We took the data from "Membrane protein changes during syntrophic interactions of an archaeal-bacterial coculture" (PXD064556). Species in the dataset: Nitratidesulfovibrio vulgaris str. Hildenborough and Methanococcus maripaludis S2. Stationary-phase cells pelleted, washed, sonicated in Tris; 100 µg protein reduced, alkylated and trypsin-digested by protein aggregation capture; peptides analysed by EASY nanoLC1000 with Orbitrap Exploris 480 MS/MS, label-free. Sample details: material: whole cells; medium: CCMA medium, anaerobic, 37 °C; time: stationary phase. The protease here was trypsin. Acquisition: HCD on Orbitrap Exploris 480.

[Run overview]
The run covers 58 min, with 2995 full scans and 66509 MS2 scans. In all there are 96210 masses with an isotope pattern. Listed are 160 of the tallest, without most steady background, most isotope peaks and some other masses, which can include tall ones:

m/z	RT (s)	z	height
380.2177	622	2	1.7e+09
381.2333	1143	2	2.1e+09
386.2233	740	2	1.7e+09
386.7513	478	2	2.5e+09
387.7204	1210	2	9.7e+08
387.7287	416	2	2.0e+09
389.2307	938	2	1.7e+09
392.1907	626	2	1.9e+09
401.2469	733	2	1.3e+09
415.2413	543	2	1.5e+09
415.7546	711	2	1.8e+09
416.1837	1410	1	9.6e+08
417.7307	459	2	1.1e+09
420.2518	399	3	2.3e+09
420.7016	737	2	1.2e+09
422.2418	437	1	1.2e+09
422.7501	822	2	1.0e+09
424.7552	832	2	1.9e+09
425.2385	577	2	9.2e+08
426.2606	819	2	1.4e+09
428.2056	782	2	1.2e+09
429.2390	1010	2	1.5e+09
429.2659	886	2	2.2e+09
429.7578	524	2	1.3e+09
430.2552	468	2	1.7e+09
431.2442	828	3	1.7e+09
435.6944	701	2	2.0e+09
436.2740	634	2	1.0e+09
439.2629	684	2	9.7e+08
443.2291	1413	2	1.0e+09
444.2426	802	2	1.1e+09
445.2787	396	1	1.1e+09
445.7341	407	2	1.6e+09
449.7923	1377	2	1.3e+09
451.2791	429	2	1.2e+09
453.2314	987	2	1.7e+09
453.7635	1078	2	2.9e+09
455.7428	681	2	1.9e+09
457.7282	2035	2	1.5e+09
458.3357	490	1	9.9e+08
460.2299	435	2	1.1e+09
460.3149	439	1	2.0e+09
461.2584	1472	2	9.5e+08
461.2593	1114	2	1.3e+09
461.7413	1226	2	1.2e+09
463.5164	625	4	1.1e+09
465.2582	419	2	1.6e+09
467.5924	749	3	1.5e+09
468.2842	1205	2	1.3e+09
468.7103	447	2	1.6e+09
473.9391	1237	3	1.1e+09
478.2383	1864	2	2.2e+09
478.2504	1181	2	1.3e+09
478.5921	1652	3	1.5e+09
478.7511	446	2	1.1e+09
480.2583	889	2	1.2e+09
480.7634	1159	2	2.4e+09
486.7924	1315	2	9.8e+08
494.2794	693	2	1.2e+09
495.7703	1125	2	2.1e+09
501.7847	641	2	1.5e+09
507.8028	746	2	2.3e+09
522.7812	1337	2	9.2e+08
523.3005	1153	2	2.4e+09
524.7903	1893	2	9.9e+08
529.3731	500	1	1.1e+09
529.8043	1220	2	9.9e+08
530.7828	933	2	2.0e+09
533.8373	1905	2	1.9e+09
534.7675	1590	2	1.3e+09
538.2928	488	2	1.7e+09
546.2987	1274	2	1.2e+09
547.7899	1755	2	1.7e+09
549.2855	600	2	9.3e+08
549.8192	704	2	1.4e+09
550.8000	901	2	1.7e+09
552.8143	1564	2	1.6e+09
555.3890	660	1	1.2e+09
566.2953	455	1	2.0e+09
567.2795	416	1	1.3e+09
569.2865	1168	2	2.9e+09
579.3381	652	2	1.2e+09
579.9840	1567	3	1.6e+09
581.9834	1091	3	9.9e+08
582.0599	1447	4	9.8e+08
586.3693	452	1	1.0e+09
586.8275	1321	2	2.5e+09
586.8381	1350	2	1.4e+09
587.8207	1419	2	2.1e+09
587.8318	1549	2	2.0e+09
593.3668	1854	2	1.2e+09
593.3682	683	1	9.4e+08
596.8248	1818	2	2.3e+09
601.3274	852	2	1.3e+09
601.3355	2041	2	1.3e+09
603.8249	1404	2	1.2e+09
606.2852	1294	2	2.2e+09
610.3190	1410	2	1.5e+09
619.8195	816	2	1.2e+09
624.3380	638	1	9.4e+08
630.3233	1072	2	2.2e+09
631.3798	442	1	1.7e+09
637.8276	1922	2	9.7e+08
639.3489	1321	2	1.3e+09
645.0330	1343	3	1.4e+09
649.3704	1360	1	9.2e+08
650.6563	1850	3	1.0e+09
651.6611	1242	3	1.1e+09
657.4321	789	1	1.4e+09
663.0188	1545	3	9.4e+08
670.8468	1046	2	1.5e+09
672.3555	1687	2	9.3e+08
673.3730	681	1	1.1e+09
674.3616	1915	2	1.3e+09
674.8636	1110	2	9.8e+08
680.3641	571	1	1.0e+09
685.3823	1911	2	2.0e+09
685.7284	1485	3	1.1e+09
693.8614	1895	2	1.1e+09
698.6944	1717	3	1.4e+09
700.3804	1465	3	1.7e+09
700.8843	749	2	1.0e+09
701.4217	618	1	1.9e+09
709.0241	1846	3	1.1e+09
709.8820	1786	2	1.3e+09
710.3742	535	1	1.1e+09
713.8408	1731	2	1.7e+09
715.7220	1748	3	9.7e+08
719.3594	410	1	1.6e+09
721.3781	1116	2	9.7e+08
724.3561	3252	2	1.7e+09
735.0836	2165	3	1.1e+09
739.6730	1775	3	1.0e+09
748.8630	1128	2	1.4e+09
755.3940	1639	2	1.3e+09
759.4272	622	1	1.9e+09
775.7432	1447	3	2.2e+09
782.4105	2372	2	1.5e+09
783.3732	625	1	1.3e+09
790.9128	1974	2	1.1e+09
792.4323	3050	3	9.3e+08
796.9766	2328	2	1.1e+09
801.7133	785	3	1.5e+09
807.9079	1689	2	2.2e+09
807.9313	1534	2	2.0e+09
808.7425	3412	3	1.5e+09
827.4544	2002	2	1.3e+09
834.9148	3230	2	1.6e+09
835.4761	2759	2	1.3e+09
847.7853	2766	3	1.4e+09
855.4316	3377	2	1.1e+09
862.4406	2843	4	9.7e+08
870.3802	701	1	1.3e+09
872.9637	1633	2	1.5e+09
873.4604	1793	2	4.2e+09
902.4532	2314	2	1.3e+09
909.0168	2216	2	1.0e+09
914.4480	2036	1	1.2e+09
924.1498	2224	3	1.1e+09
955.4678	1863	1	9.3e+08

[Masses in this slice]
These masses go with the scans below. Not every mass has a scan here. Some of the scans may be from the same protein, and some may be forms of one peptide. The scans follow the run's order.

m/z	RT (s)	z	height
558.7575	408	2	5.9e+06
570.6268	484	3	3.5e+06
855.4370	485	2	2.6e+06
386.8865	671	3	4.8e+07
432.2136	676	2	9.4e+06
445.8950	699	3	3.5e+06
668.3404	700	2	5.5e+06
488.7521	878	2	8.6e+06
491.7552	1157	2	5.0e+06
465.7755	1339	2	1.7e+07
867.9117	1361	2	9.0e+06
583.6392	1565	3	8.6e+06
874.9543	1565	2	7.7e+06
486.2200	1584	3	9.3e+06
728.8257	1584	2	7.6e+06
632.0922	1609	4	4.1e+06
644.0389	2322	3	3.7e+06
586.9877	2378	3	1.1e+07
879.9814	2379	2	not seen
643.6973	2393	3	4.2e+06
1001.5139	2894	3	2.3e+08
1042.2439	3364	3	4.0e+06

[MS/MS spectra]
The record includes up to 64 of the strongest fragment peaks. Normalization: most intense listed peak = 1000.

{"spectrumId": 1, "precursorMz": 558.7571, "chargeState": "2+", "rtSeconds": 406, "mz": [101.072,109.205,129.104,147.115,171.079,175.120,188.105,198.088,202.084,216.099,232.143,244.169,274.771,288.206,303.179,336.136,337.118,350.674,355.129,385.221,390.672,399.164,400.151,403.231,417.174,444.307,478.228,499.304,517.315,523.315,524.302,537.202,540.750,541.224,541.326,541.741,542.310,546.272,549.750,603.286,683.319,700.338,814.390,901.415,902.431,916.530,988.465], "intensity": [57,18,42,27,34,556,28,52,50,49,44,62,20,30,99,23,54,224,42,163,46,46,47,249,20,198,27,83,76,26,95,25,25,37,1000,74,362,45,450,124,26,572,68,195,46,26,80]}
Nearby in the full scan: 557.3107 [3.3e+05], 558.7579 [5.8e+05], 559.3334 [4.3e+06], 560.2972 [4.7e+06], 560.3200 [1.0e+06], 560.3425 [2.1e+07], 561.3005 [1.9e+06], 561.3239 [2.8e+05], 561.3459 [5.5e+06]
Interpreted peaks: 101.072 a1 | 175.120 y1 | 188.105 a2 | 198.088 b2-H2O | 202.084 internal SN | 216.099 b2 | 303.179 y2 | 350.674 y6 2+ | 399.164 b4-H2O | 400.151 b4-NH3 | 417.174 b4 | 549.750 parent-H2O 2+ | 603.286 y5 | 683.319 y6-NH3 | 700.338 y6 | 814.390 y7 | 901.415 y8
Proposed sequence: QSSNPGNEQR
Match probability: 99%
Protein: ABC transporter, periplasmic substrate-binding protein (DVU_2384, Q729G7, Nitratidesulfovibrio vulgaris)

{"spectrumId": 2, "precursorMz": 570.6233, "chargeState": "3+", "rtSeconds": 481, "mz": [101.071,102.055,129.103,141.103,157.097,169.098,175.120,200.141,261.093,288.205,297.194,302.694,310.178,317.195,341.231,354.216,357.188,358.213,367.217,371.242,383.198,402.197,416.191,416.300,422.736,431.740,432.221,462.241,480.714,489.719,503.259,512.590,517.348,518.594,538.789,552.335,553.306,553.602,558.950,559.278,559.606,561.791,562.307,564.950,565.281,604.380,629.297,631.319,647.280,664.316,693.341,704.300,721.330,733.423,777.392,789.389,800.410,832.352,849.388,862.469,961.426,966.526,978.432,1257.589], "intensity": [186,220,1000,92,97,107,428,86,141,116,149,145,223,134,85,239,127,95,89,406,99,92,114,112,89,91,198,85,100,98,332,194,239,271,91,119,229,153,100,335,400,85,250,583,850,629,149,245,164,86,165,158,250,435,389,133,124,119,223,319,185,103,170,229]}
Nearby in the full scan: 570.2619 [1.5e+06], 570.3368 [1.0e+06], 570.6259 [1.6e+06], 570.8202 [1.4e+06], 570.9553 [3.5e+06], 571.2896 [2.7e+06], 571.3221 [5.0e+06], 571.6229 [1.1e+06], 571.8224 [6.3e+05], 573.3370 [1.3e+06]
Interpreted peaks: 101.071 imm(Q) | 129.103 a2 | 157.097 b2 | 175.120 y1 | 297.194 internal PAK | 317.195 y3 | 432.221 y4 | 503.259 y5 | 518.594 y16 3+ | 564.950 parent-NH3 3+ | 565.281 parent-NH3 3+ 13C | 629.297 y13 2+ | 631.319 y6 | 693.341 y14 2+ | 777.392 y16 2+ | 789.389 y8 | 1257.589 y13
Proposed sequence: GVPAKPAQGDGTQADAAR
Match probability: 90%
Protein: ABC transporter, periplasmic substrate-binding protein (DVU_2384, Q729G7, Nitratidesulfovibrio vulgaris)

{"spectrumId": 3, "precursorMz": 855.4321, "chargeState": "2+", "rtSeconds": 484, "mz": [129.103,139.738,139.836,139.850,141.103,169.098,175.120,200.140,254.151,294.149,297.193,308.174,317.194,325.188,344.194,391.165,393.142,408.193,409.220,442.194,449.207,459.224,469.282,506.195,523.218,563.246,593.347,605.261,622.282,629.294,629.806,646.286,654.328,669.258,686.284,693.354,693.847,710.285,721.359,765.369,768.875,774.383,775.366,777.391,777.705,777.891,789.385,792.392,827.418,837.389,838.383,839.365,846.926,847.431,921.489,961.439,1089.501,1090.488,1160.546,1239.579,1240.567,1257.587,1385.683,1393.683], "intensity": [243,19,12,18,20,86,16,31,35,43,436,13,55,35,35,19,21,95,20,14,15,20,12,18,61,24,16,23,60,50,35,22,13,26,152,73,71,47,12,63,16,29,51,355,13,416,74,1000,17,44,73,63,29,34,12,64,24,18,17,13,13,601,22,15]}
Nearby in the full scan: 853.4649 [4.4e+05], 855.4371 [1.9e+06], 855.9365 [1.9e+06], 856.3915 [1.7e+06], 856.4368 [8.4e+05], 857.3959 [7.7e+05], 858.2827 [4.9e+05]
The same neutral mass as scan 2, at another charge and at about the same time. Recurring here: scan 2's y1, y3, y8, y13, y13 2+, y14 2+ and y16 2+.
Interpreted peaks: 129.103 a2 | 175.120 y1 | 254.151 b3 | 297.193 a4 | 317.194 y3 | 325.188 b4 | 593.347 internal PAKPAQ | 629.294 y13 2+ | 693.354 y14 2+ | 768.875 y16-NH3 2+ | 777.391 y16 2+ | 777.891 y16 2+ 13C | 789.385 y8 | 846.926 parent-NH3 2+ | 847.431 parent-NH3 2+ 13C | 921.489 b10 | 961.439 y10 | 1089.501 y11 | 1160.546 y12 | 1239.579 y13-H2O | 1240.567 y13-NH3 | 1257.587 y13 | 1385.683 y14 | 1393.683 b15
Proposed sequence: GVPAKPAQGDGTQADAAR
Match probability: 90%
Protein: ABC transporter, periplasmic substrate-binding protein (DVU_2384, Q729G7, Nitratidesulfovibrio vulgaris)

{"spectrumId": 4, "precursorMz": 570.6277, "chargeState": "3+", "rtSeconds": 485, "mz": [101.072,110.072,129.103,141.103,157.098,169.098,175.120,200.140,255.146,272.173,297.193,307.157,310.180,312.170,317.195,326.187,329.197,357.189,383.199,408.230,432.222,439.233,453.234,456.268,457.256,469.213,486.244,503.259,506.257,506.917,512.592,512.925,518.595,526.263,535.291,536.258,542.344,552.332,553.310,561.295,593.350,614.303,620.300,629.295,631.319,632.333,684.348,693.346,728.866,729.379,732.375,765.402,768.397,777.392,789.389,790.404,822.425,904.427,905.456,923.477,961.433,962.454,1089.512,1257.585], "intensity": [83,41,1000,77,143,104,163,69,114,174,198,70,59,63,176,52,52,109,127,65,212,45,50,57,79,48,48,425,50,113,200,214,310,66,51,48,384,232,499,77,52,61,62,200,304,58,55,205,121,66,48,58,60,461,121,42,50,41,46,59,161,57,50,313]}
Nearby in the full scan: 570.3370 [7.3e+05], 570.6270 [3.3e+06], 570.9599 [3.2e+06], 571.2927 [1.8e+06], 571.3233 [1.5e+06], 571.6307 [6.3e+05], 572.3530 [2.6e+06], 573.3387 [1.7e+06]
The same neutral mass as scan 3, in a different charge state and at about the same time. The peaks in common include that scan's y1, y3, y8, y10, y13, y13 2+, y14 2+ and y16 2+.
Interpreted peaks: 101.072 imm(Q) | 129.103 a2 | 141.103 internal PA-CO | 157.098 b2 | 169.098 internal PA | 175.120 y1 | 200.140 internal AK | 297.193 internal PAK | 307.157 y6-H2O 2+ | 317.195 y3 | 432.222 y4 | 486.244 y15 3+ | 503.259 y5 | 518.595 y16 3+ | 620.300 y13-H2O 2+ | 629.295 y13 2+ | 631.319 y6 | 684.348 y14-H2O 2+ | 693.346 y14 2+ | 728.866 y15 2+ | 732.375 y7 | 777.392 y16 2+ | 789.389 y8 | 961.433 y10 | 1257.585 y13
Proposed sequence: GVPAKPAQGDGTQADAAR
Match probability: 99%
Protein: ABC transporter, periplasmic substrate-binding protein (DVU_2384, Q729G7, Nitratidesulfovibrio vulgaris)

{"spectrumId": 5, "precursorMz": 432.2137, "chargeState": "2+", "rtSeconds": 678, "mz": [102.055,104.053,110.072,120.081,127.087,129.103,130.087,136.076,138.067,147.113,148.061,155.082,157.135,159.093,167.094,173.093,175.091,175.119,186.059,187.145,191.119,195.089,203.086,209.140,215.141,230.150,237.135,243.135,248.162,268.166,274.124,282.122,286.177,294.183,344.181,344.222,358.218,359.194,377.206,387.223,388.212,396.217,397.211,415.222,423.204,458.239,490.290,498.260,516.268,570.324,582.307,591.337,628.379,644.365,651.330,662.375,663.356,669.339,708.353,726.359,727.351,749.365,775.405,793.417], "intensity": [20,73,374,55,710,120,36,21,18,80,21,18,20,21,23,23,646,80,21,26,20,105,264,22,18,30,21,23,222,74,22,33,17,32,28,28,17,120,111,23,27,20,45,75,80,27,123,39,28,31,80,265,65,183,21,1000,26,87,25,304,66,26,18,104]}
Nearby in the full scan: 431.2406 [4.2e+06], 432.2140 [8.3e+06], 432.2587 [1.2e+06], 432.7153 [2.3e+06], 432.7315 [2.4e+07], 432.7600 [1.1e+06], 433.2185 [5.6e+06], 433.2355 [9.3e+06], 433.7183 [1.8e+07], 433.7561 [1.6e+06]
Interpreted peaks: 110.072 imm(H) | 120.081 imm(F) | 136.076 imm(Y) | 167.094 a2 | 175.119 y1 | 195.089 b2 | 282.122 b3 | 582.307 y4 | 651.330 y5-H2O | 669.339 y5 | 708.353 y6-H2O | 726.359 y6
Proposed sequence: HGSPFYR
Match probability: 98%
Protein: ABC transporter, periplasmic substrate-binding protein (DVU_2384, Q729G7, Nitratidesulfovibrio vulgaris)

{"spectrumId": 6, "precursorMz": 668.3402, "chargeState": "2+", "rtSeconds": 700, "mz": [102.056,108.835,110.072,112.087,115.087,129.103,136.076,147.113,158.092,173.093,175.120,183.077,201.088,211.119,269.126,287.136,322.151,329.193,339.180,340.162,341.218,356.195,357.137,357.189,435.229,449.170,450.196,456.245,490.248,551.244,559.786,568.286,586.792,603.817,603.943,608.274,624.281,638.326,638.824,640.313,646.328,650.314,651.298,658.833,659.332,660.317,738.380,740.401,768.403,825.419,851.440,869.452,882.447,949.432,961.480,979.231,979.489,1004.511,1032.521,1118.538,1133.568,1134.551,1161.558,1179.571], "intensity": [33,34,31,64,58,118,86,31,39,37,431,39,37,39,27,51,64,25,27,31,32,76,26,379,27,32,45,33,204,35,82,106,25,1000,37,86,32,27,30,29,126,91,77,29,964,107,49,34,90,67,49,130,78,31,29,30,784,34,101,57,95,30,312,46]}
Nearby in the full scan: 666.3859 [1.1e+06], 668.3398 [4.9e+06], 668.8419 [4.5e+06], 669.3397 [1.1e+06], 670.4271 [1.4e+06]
Interpreted peaks: 102.056 a1 | 112.087 imm(R-NH3) | 136.076 imm(Y) | 158.092 y1-NH3 | 173.093 a2 | 175.120 y1 | 183.077 b2-H2O | 201.088 b2 | 287.136 y2-NH3 | 329.193 a3 | 339.180 b3-H2O | 340.162 b3-NH3 | 357.189 b3 | 435.229 b9 2+ | 450.196 y3-NH3 | 490.248 y9 2+ | 551.244 y4-NH3 | 559.786 y10-NH3 2+ | 603.817 y11 2+ | 659.332 parent-H2O 2+ | 738.380 y6 | 768.403 b8 | 825.419 y7 | 851.440 b9-H2O | 869.452 b9 | 961.480 y9-H2O | 979.489 y9 | 1032.521 b10 | 1133.568 a11 | 1161.558 b11
Proposed sequence: EARPGSGITYER
Match probability: 99%
Protein: ABC transporter, periplasmic substrate-binding protein (DVU_2384, Q729G7, Nitratidesulfovibrio vulgaris)

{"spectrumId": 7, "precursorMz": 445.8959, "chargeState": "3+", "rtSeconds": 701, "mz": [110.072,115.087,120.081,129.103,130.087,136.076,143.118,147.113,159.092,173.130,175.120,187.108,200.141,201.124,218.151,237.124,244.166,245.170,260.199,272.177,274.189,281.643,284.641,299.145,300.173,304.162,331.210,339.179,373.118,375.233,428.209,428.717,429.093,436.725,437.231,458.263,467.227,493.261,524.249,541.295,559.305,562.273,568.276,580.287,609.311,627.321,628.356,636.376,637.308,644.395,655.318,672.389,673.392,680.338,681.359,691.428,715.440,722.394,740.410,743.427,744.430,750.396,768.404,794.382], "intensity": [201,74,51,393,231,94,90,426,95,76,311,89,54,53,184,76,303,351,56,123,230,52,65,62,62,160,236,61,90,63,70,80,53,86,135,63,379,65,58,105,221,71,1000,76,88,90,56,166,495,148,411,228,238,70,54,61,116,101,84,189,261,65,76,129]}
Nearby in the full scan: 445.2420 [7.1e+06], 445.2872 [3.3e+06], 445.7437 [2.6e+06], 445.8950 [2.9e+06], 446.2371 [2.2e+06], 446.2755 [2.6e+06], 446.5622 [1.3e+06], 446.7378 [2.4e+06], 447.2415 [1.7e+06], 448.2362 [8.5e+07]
Interpreted peaks: 136.076 imm(Y) | 175.120 y1 | 284.641 y4 2+ | 304.162 y2 | 339.179 b3-H2O | 467.227 y3 | 568.276 y4 | 580.287 b6-H2O | 627.321 a7 | 637.308 b7-H2O | 655.318 b7 | 681.359 y5 | 740.410 a8 | 750.396 b8-H2O | 768.404 b8
Proposed sequence: EARPGSGITYER
Match probability: 90%
Protein: ABC transporter, periplasmic substrate-binding protein (DVU_2384, Q729G7, Nitratidesulfovibrio vulgaris)

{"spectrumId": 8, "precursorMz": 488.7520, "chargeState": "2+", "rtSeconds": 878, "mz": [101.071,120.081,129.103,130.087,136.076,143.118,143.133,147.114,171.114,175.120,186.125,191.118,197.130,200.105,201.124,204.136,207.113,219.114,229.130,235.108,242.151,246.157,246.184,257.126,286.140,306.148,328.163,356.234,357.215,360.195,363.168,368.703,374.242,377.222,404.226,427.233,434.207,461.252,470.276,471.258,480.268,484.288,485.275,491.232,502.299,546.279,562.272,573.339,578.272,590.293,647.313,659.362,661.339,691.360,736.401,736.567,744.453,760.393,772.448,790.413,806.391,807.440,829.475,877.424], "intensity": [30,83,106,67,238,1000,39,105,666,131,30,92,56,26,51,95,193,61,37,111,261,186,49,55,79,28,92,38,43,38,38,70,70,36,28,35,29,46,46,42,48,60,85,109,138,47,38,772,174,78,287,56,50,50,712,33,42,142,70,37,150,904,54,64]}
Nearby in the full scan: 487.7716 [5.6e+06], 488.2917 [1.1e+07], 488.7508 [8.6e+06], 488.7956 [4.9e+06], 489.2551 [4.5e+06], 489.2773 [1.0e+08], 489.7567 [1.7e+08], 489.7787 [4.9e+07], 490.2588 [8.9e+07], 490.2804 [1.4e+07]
Interpreted peaks: 143.118 a2 | 171.114 b2 | 175.120 y1 | 286.140 b3 | 578.272 y6 | 691.360 y7 | 806.391 y8 | 877.424 y9
Proposed sequence: VADISAGGMR
Match probability: 99%
Protein: Uncharacterized protein (DVU_1774, Q72B64, Nitratidesulfovibrio vulgaris)
Probably mixed in: GLAYAQQVK, charge 2, m/z 489.28; its peaks: 147.114 y1 | 242.151 b3 | 246.184 y2 | 374.242 y3 | 502.299 y4 | 573.339 y5 | 736.401 y6 | 807.440 y7

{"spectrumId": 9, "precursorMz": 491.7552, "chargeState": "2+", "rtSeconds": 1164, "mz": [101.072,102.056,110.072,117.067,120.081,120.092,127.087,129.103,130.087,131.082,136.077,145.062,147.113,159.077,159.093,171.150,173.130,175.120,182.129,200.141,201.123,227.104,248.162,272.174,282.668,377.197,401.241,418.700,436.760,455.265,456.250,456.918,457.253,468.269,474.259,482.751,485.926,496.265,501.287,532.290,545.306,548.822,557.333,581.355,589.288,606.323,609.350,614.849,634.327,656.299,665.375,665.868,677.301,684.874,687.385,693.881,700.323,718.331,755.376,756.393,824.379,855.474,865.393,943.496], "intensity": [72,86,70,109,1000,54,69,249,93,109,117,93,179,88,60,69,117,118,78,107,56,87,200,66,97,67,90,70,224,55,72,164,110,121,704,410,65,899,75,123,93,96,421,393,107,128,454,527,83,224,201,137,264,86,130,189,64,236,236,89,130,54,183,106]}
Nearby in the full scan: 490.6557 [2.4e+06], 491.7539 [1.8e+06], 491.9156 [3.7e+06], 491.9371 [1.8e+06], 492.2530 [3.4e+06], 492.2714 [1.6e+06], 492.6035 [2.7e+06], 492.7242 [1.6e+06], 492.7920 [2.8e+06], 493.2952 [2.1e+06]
Interpreted peaks: no ion series assigned
Proposed sequence: not identified

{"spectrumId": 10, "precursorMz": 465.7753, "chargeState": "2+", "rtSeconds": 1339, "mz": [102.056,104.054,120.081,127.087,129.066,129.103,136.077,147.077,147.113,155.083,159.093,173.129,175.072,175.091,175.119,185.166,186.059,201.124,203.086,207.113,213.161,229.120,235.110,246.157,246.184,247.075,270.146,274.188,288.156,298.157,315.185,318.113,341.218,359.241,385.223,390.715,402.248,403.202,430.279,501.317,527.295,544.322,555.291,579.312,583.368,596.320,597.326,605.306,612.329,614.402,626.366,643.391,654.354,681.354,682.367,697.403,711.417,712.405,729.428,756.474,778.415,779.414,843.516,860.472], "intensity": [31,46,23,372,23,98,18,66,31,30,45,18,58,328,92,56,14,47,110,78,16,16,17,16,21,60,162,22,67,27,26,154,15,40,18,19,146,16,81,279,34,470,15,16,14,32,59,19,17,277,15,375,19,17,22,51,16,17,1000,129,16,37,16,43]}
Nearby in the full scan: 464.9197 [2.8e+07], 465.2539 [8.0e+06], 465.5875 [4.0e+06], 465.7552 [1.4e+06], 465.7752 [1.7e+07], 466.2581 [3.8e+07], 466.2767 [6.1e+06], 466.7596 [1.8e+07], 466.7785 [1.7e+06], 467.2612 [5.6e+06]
Interpreted peaks: 147.077 a2 | 175.072 b2 | 175.119 y1 | 246.157 y2 | 270.146 b3-H2O | 288.156 b3 | 359.241 y3 | 430.279 y4 | 527.295 y5-NH3 | 544.322 y5 | 626.366 y6-NH3 | 643.391 y6 | 756.474 y7 | 843.516 y8
Proposed sequence: SSLVNALAR
Match probability: 99%
Protein: Probable GTP-binding protein EngB (engB, Q72BH2, Nitratidesulfovibrio vulgaris)
Probably mixed in: AMDLVQVR, charge 2, m/z 466.26; its peaks: 203.086 b2 | 274.188 y2 | 318.113 b3 | 402.248 y3 | 501.317 y4 | 614.402 y5 | 729.428 y6 | 860.472 y7

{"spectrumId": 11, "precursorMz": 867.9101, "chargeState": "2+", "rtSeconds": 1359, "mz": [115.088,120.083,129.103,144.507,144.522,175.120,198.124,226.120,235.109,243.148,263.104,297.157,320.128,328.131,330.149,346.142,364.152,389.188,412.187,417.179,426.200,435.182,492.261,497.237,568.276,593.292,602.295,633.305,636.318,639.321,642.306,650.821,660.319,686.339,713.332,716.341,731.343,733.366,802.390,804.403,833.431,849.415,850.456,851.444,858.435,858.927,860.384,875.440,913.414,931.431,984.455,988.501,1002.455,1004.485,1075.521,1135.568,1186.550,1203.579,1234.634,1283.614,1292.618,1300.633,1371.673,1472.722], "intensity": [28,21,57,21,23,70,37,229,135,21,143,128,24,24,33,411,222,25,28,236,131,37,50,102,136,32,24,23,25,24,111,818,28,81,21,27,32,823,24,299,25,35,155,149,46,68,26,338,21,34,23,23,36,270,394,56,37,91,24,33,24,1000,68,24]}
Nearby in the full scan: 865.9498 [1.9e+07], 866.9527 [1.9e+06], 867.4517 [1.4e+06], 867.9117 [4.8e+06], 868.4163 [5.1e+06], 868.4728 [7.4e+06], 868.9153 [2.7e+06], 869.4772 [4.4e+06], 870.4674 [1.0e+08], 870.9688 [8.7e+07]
Interpreted peaks: 120.083 imm(F) | 175.120 y1 | 198.124 internal PQ-CO | 226.120 internal PQ | 235.109 a2 | 263.104 b2 | 297.157 internal APQ | 346.142 b3-H2O | 364.152 b3 | 417.179 b4-H2O | 426.200 internal PQAE | 492.261 y4 | 497.237 internal PQAEA | 568.276 internal PQAEAA | 593.292 y12-H2O 2+ | 602.295 y12 2+ | 636.318 y6 | 642.306 y13-NH3 2+ | 650.821 y13 2+ | 686.339 y14 2+ | 713.332 b7-H2O | 716.341 y7-NH3 | 731.343 b7 | 733.366 y7 | 804.403 y8 | 860.384 b8 | 875.440 y9 | 913.414 b9-H2O | 984.455 b10-H2O | 1002.455 b10 | 1004.485 y10 | 1075.521 y11 | 1186.550 y12-NH3 | 1203.579 y12 | 1283.614 y13-NH3 | 1300.633 y13 | 1371.673 y14 | 1472.722 y15
Proposed sequence: DFTAPQAEAAPGSGPYR
Match probability: 99%
Protein: ABC transporter, periplasmic substrate-binding protein (DVU_2384, Q729G7, Nitratidesulfovibrio vulgaris)

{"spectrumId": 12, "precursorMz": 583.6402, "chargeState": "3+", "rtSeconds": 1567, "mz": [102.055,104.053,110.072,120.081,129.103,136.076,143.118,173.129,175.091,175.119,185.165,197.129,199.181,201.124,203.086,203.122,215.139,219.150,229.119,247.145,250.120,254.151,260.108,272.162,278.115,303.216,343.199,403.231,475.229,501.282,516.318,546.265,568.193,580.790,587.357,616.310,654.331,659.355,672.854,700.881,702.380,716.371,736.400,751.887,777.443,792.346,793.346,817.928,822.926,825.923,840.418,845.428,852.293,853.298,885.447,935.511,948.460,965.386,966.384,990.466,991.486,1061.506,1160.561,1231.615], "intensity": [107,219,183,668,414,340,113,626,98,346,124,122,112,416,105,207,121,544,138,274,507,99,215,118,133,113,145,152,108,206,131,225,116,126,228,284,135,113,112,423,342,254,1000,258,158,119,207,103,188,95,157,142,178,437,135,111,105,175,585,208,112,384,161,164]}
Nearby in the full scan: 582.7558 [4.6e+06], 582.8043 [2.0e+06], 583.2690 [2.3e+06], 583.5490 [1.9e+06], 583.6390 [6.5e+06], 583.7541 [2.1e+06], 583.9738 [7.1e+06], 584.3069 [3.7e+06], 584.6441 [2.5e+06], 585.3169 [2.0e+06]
Interpreted peaks: 102.055 imm(E) | 136.076 imm(Y) | 175.119 y1 | 250.120 a2 | 254.151 internal TAV-H2O | 260.108 b2-H2O | 272.162 internal TAV | 278.115 b2 | 403.231 y3 | 516.318 y4 | 587.357 y5 | 700.881 y13 2+ | 702.380 y6 | 736.400 y14 2+ | 817.928 y15 2+ | 948.460 b9
Proposed sequence: NYAGVRDTAVDALVER
Match probability: 99%
Protein: ABC transporter, periplasmic substrate-binding protein (DVU_2384, Q729G7, Nitratidesulfovibrio vulgaris)

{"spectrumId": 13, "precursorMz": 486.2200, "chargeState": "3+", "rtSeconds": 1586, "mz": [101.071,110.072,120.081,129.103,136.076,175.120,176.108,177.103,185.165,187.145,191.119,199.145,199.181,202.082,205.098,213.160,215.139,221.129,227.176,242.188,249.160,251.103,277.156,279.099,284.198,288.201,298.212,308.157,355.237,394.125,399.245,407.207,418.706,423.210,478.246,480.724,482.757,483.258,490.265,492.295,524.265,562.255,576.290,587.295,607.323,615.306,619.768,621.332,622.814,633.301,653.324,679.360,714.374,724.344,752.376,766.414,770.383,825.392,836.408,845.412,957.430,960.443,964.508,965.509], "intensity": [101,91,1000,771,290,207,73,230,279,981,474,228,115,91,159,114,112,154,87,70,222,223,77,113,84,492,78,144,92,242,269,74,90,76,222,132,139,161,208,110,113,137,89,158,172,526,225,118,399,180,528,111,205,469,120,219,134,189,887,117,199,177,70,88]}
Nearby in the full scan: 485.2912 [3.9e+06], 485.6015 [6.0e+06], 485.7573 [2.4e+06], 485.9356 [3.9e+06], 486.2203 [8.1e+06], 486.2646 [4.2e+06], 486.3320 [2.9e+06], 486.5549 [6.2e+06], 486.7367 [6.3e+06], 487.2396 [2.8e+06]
Interpreted peaks: 110.072 imm(H) | 120.081 imm(F) | 136.076 imm(Y) | 175.120 y1 | 191.119 a2 | 308.157 y5 2+ | 394.125 internal DYD | 407.207 y3 | 423.210 y7 2+ | 478.246 y4 | 480.724 y8 2+ | 562.255 y9 2+ | 615.306 y5 | 619.768 y10 2+ | 714.374 y6 | 845.412 y7 | 960.443 y8
Proposed sequence: AFDYDMVHATMR
Match probability: 99%
Protein: ABC transporter, periplasmic substrate-binding protein (DVU_2384, Q729G7, Nitratidesulfovibrio vulgaris)

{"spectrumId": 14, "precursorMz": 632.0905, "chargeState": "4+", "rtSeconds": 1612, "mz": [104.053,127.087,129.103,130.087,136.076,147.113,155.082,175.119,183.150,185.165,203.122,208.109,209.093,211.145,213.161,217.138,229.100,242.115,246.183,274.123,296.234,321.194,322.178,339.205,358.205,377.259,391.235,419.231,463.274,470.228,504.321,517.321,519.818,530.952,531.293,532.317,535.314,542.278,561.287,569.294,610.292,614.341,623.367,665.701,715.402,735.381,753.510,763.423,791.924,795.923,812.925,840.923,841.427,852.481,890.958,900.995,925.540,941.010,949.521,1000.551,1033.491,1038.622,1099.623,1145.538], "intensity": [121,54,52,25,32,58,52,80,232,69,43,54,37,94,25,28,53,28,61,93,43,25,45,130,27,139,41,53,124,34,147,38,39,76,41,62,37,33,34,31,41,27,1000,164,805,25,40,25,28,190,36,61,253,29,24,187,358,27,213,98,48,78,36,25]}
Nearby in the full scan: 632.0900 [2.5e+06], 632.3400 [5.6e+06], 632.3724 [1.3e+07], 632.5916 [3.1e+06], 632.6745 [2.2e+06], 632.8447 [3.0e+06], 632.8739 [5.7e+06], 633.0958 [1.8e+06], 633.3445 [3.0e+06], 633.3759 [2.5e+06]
Interpreted peaks: 104.053 imm(M) | 175.119 y1 | 242.115 internal SGP | 274.123 b3 | 377.259 y6 2+ | 530.952 y15 3+ | 535.314 y10 2+ | 665.701 y19 3+ | 753.510 y6 | 795.923 y15 2+ | 900.995 y17 2+ | 941.010 y18-NH3 2+ | 949.521 y18 2+
Proposed sequence: AAMLSGPPPLPATHDGSGDIRPVLR
Match probability: 90%
Protein: ABC transporter, periplasmic substrate-binding protein (DVU_2384, Q729G7, Nitratidesulfovibrio vulgaris)
Probably mixed in: QPIPIPSGVEVK, charge 2, m/z 632.37; its peaks: 147.113 y1 | 246.183 y2 | 339.205 b3 | 715.402 y7 | 925.540 y9 | 1038.622 y10

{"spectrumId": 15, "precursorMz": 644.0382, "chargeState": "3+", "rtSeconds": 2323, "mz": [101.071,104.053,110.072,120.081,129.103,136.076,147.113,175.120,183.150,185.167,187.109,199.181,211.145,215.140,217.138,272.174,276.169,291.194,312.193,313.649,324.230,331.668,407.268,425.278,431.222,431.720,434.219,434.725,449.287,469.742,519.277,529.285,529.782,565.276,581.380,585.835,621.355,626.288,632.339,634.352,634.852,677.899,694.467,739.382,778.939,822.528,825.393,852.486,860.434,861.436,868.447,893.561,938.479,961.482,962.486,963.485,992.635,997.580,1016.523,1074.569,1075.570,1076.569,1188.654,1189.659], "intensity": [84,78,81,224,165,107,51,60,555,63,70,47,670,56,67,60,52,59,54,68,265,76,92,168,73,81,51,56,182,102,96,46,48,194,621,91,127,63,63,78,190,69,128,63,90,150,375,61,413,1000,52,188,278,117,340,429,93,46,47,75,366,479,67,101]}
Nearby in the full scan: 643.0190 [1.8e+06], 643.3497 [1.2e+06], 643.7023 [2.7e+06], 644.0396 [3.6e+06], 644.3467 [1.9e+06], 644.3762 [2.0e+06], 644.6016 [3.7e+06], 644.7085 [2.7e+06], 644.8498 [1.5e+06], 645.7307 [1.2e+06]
Interpreted peaks: 101.071 imm(Q) | 110.072 imm(H) | 136.076 imm(Y) | 175.120 y1 | 272.174 y2 | 291.194 y5 2+ | 331.668 b6 2+ | 407.268 internal PVLP | 469.742 b8 2+ | 519.277 b9 2+ | 565.276 b5 | 581.380 y5 | 694.467 y6 | 822.528 y7 | 825.393 b7 | 893.561 y8 | 938.479 b8 | 992.635 y9
Proposed sequence: HNAELPYIVAQLPVLPR
Match probability: 99%
Protein: ABC transporter, periplasmic substrate-binding protein (DVU_2384, Q729G7, Nitratidesulfovibrio vulgaris)

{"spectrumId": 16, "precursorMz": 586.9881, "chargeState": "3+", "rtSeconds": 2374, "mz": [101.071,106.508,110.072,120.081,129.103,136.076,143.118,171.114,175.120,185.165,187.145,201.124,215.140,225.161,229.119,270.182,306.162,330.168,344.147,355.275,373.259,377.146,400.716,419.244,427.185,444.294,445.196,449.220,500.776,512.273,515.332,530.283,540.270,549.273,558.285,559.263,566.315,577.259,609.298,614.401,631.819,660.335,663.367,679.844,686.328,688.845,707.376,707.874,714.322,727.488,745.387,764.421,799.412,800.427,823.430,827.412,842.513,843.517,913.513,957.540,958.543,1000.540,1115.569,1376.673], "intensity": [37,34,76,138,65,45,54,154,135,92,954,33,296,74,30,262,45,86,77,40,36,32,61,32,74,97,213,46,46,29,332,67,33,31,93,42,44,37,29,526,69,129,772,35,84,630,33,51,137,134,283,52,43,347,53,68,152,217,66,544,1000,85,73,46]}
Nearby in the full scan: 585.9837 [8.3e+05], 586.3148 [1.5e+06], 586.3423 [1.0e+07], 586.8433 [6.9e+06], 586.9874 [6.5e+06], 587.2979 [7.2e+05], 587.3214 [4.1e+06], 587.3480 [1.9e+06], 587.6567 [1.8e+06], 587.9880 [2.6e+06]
Interpreted peaks: 110.072 imm(H) | 120.081 imm(F) | 143.118 a2 | 171.114 b2 | 175.120 y1 | 270.182 b3 | 306.162 y2 | 377.146 internal GGFD | 400.716 y6 2+ | 419.244 y3 | 500.776 y8 2+ | 530.283 y14 3+ | 558.285 y9 2+ | 566.315 y4 | 631.819 y10 2+ | 660.335 y11 2+ | 663.367 y5 | 679.844 y12-H2O 2+ | 688.845 y12 2+ | 745.387 y13 2+ | 800.427 y6 | 823.430 y15 2+ | 913.513 y7 | 1000.540 y8 | 1115.569 y9 | 1376.673 y12
Proposed sequence: LGVIGGFDSLHPFIMR
Match probability: 99%
Protein: ABC transporter, periplasmic substrate-binding protein (DVU_2384, Q729G7, Nitratidesulfovibrio vulgaris)
Probably mixed in: TLDDIVAAVVR, charge 2, m/z 586.34; its peaks: 215.140 b2 | 330.168 b3 | 373.259 y3 | 444.294 y4 | 445.196 b4 | 515.332 y5 | 614.401 y6 | 727.488 y7 | 842.513 y8 | 957.540 y9

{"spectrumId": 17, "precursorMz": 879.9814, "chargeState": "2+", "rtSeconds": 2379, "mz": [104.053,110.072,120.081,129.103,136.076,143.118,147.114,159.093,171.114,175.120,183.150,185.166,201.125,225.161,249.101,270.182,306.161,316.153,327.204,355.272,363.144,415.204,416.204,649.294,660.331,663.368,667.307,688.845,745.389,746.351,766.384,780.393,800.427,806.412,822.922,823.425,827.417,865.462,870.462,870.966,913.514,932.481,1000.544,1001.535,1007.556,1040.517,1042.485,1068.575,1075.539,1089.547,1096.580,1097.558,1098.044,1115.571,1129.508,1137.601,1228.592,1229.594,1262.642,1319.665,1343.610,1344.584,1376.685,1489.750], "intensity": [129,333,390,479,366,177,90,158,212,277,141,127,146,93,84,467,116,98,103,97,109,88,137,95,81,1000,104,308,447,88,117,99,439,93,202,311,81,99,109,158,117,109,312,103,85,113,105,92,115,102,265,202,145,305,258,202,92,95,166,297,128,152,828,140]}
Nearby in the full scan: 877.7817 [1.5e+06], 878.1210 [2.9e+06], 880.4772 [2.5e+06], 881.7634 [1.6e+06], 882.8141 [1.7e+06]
Same neutral mass as scan 16, in a different charge state and at about the same time. Shared peaks include scan 16's y7, y8, y9, y11 2+, y12, y12 2+, y13 2+ and y15 2+.
Interpreted peaks: 104.053 imm(M) | 110.072 imm(H) | 120.081 imm(F) | 143.118 a2 | 171.114 b2 | 175.120 y1 | 201.125 internal SL | 270.182 b3 | 306.161 y2 | 316.153 internal DSL | 327.204 internal GVIG | 660.331 y11 2+ | 663.368 y5 | 688.845 y12 2+ | 745.389 y13 2+ | 800.427 y6 | 823.425 y15 2+ | 870.966 parent-H2O 2+ | 913.514 y7 | 1000.544 y8 | 1096.580 b11 | 1097.558 y9-H2O | 1115.571 y9 | 1262.642 y10 | 1319.665 y11 | 1376.685 y12
Proposed sequence: LGVIGGFDSLHPFIMR
Match probability: 99%
Protein: ABC transporter, periplasmic substrate-binding protein (DVU_2384, Q729G7, Nitratidesulfovibrio vulgaris)

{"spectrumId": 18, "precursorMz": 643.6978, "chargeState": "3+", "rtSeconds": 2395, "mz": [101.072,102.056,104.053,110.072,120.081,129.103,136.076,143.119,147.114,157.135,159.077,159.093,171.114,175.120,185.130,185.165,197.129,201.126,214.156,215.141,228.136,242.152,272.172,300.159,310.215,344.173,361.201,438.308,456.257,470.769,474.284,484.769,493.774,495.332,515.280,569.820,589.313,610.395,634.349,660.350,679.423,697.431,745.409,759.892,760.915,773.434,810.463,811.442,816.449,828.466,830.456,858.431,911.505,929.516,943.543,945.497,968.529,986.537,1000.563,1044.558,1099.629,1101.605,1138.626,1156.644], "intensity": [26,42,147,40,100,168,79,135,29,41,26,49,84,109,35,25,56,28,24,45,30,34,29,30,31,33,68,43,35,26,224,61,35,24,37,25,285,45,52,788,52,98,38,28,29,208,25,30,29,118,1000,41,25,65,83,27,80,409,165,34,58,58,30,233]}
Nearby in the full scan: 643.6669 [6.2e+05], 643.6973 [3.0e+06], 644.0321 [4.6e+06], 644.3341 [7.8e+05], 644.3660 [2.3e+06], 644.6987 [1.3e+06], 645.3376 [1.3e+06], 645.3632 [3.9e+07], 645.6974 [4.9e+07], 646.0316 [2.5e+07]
Interpreted peaks: 104.053 imm(M) | 143.119 internal GL-CO | 157.135 internal IA-CO | 159.077 internal AS | 159.093 imm(W) | 171.114 internal GL | 175.120 y1 | 185.130 internal IA | 201.126 internal VT | 228.136 internal GLG | 242.152 internal GIA | 300.159 internal IAD | 310.215 internal PLV | 344.173 y2-NH3 | 361.201 y2 | 438.308 b4 | 456.257 b9-H2O 2+ | 474.284 y3 | 484.769 b10-H2O 2+ | 493.774 b10 2+ | 569.820 b12-H2O 2+ | 589.313 y4 | 610.395 b6 | 660.350 y5 | 679.423 b7-H2O | 697.431 b7 | 773.434 y6 | 810.463 b8-H2O | 811.442 b8-NH3 | 828.466 b8 | 830.456 y7 | 911.505 b9-H2O | 929.516 b9 | 943.543 y8 | 968.529 b10-H2O | 986.537 b10 | 1000.563 y9 | 1099.629 b11 | 1101.605 y10 | 1138.626 b12-H2O | 1156.644 b12
Proposed sequence: KPLVTASMTGLGIADLWR
Match probability: 99%
Protein: Probable GTP-binding protein EngB (engB, Q72BH2, Nitratidesulfovibrio vulgaris)

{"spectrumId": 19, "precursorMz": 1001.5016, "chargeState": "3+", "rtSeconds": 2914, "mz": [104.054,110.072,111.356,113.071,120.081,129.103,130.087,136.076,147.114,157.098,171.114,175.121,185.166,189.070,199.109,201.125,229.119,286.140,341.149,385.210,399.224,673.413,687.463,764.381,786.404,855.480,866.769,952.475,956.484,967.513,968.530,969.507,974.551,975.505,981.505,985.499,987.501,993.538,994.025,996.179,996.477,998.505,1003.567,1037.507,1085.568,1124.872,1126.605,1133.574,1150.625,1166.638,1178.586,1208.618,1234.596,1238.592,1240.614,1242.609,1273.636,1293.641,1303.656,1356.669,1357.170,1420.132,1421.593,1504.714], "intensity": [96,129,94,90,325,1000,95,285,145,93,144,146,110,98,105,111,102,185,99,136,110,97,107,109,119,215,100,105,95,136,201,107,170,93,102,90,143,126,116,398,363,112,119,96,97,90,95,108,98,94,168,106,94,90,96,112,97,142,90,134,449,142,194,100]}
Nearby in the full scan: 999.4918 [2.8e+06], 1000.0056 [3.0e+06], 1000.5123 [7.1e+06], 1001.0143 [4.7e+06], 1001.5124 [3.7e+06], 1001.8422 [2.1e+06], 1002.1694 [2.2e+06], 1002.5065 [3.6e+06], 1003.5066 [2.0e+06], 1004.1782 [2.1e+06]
Interpreted peaks: no ion series assigned
Proposed sequence: unidentified

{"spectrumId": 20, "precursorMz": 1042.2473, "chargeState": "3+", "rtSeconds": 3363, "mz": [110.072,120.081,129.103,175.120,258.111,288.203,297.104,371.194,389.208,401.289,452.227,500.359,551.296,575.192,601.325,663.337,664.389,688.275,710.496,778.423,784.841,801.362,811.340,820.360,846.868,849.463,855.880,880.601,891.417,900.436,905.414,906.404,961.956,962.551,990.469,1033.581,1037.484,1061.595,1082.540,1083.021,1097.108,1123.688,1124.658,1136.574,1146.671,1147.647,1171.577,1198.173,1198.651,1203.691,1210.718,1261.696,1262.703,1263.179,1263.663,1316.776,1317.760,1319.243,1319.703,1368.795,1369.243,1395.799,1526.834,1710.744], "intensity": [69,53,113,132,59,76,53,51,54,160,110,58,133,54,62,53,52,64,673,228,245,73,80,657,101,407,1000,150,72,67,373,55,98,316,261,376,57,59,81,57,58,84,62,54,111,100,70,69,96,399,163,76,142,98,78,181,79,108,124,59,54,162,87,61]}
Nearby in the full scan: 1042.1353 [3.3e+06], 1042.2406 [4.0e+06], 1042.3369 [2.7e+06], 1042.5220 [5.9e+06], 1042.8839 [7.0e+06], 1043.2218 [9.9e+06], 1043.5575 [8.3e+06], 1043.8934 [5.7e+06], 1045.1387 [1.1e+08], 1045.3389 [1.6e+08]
Interpreted peaks: 110.072 imm(H) | 175.120 y1 | 258.111 b3-H2O | 371.194 b4-H2O | 389.208 b4 | 1061.595 y19 2+ | 1097.108 y20 2+ | 1124.658 y11 | 1147.647 y21 2+ | 1198.173 y22 2+ | 1261.696 y12 | 1262.703 y23 2+ | 1263.179 b23 2+ | 1319.243 y24 2+ | 1319.703 b24 2+
Proposed sequence: SSTLVLETTAYTLEQLIHLDAPQIALAGR
Match probability: 90%
Protein: Probable GTP-binding protein EngB (engB, Q72BH2, Nitratidesulfovibrio vulgaris)

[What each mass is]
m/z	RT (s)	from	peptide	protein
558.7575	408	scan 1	QSSNPGNEQR	ABC transporter, periplasmic substrate-binding protein (Q729G7)
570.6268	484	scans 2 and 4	GVPAKPAQGDGTQADAAR	ABC transporter, periplasmic substrate-binding protein (Q729G7)
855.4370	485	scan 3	GVPAKPAQGDGTQADAAR	ABC transporter, periplasmic substrate-binding protein (Q729G7)
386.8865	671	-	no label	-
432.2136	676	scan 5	HGSPFYR	ABC transporter, periplasmic substrate-binding protein (Q729G7)
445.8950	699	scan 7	EARPGSGITYER	ABC transporter, periplasmic substrate-binding protein (Q729G7)
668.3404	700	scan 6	EARPGSGITYER	ABC transporter, periplasmic substrate-binding protein (Q729G7)
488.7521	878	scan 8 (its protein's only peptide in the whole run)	VADISAGGMR	Uncharacterized protein (Q72B64) (rests on one peptide)
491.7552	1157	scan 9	no label	-
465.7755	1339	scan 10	SSLVNALAR	engB
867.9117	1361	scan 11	DFTAPQAEAAPGSGPYR	ABC transporter, periplasmic substrate-binding protein (Q729G7)
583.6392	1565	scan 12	NYAGVRDTAVDALVER	ABC transporter, periplasmic substrate-binding protein (Q729G7)
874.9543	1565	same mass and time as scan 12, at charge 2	NYAGVRDTAVDALVER	ABC transporter, periplasmic substrate-binding protein (Q729G7)
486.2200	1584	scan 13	AFDYDMVHATMR	ABC transporter, periplasmic substrate-binding protein (Q729G7)
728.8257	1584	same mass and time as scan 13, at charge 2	AFDYDMVHATMR	ABC transporter, periplasmic substrate-binding protein (Q729G7)
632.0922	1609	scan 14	AAMLSGPPPLPATHDGSGDIRPVLR	ABC transporter, periplasmic substrate-binding protein (Q729G7)
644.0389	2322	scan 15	HNAELPYIVAQLPVLPR	ABC transporter, periplasmic substrate-binding protein (Q729G7)
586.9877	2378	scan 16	LGVIGGFDSLHPFIMR	ABC transporter, periplasmic substrate-binding protein (Q729G7)
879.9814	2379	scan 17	LGVIGGFDSLHPFIMR	ABC transporter, periplasmic substrate-binding protein (Q729G7)
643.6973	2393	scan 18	KPLVTASMTGLGIADLWR	engB
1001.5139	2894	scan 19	no label	-
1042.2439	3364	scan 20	SSTLVLETTAYTLEQLIHLDAPQIALAGR	engB

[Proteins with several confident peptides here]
- Scans 1, 2, 3, 4, 5, 6, 7, 11, 12, 13, 14, 15, 16 and 17: 10 peptides of ABC transporter, periplasmic substrate-binding protein (DVU_2384, Q729G7, Nitratidesulfovibrio vulgaris). These scans cover residues 71-86, 159-165, 190-206, 213-229, 232-243, 395-419, 490-511, 526-541 and 614-631 of its 639 residues.
- Scans 10, 18 and 20: 3 peptides of Probable GTP-binding protein EngB (engB, Q72BH2, Nitratidesulfovibrio vulgaris). These scans cover residues 2-30, 36-44 and 167-184 of its 216 residues.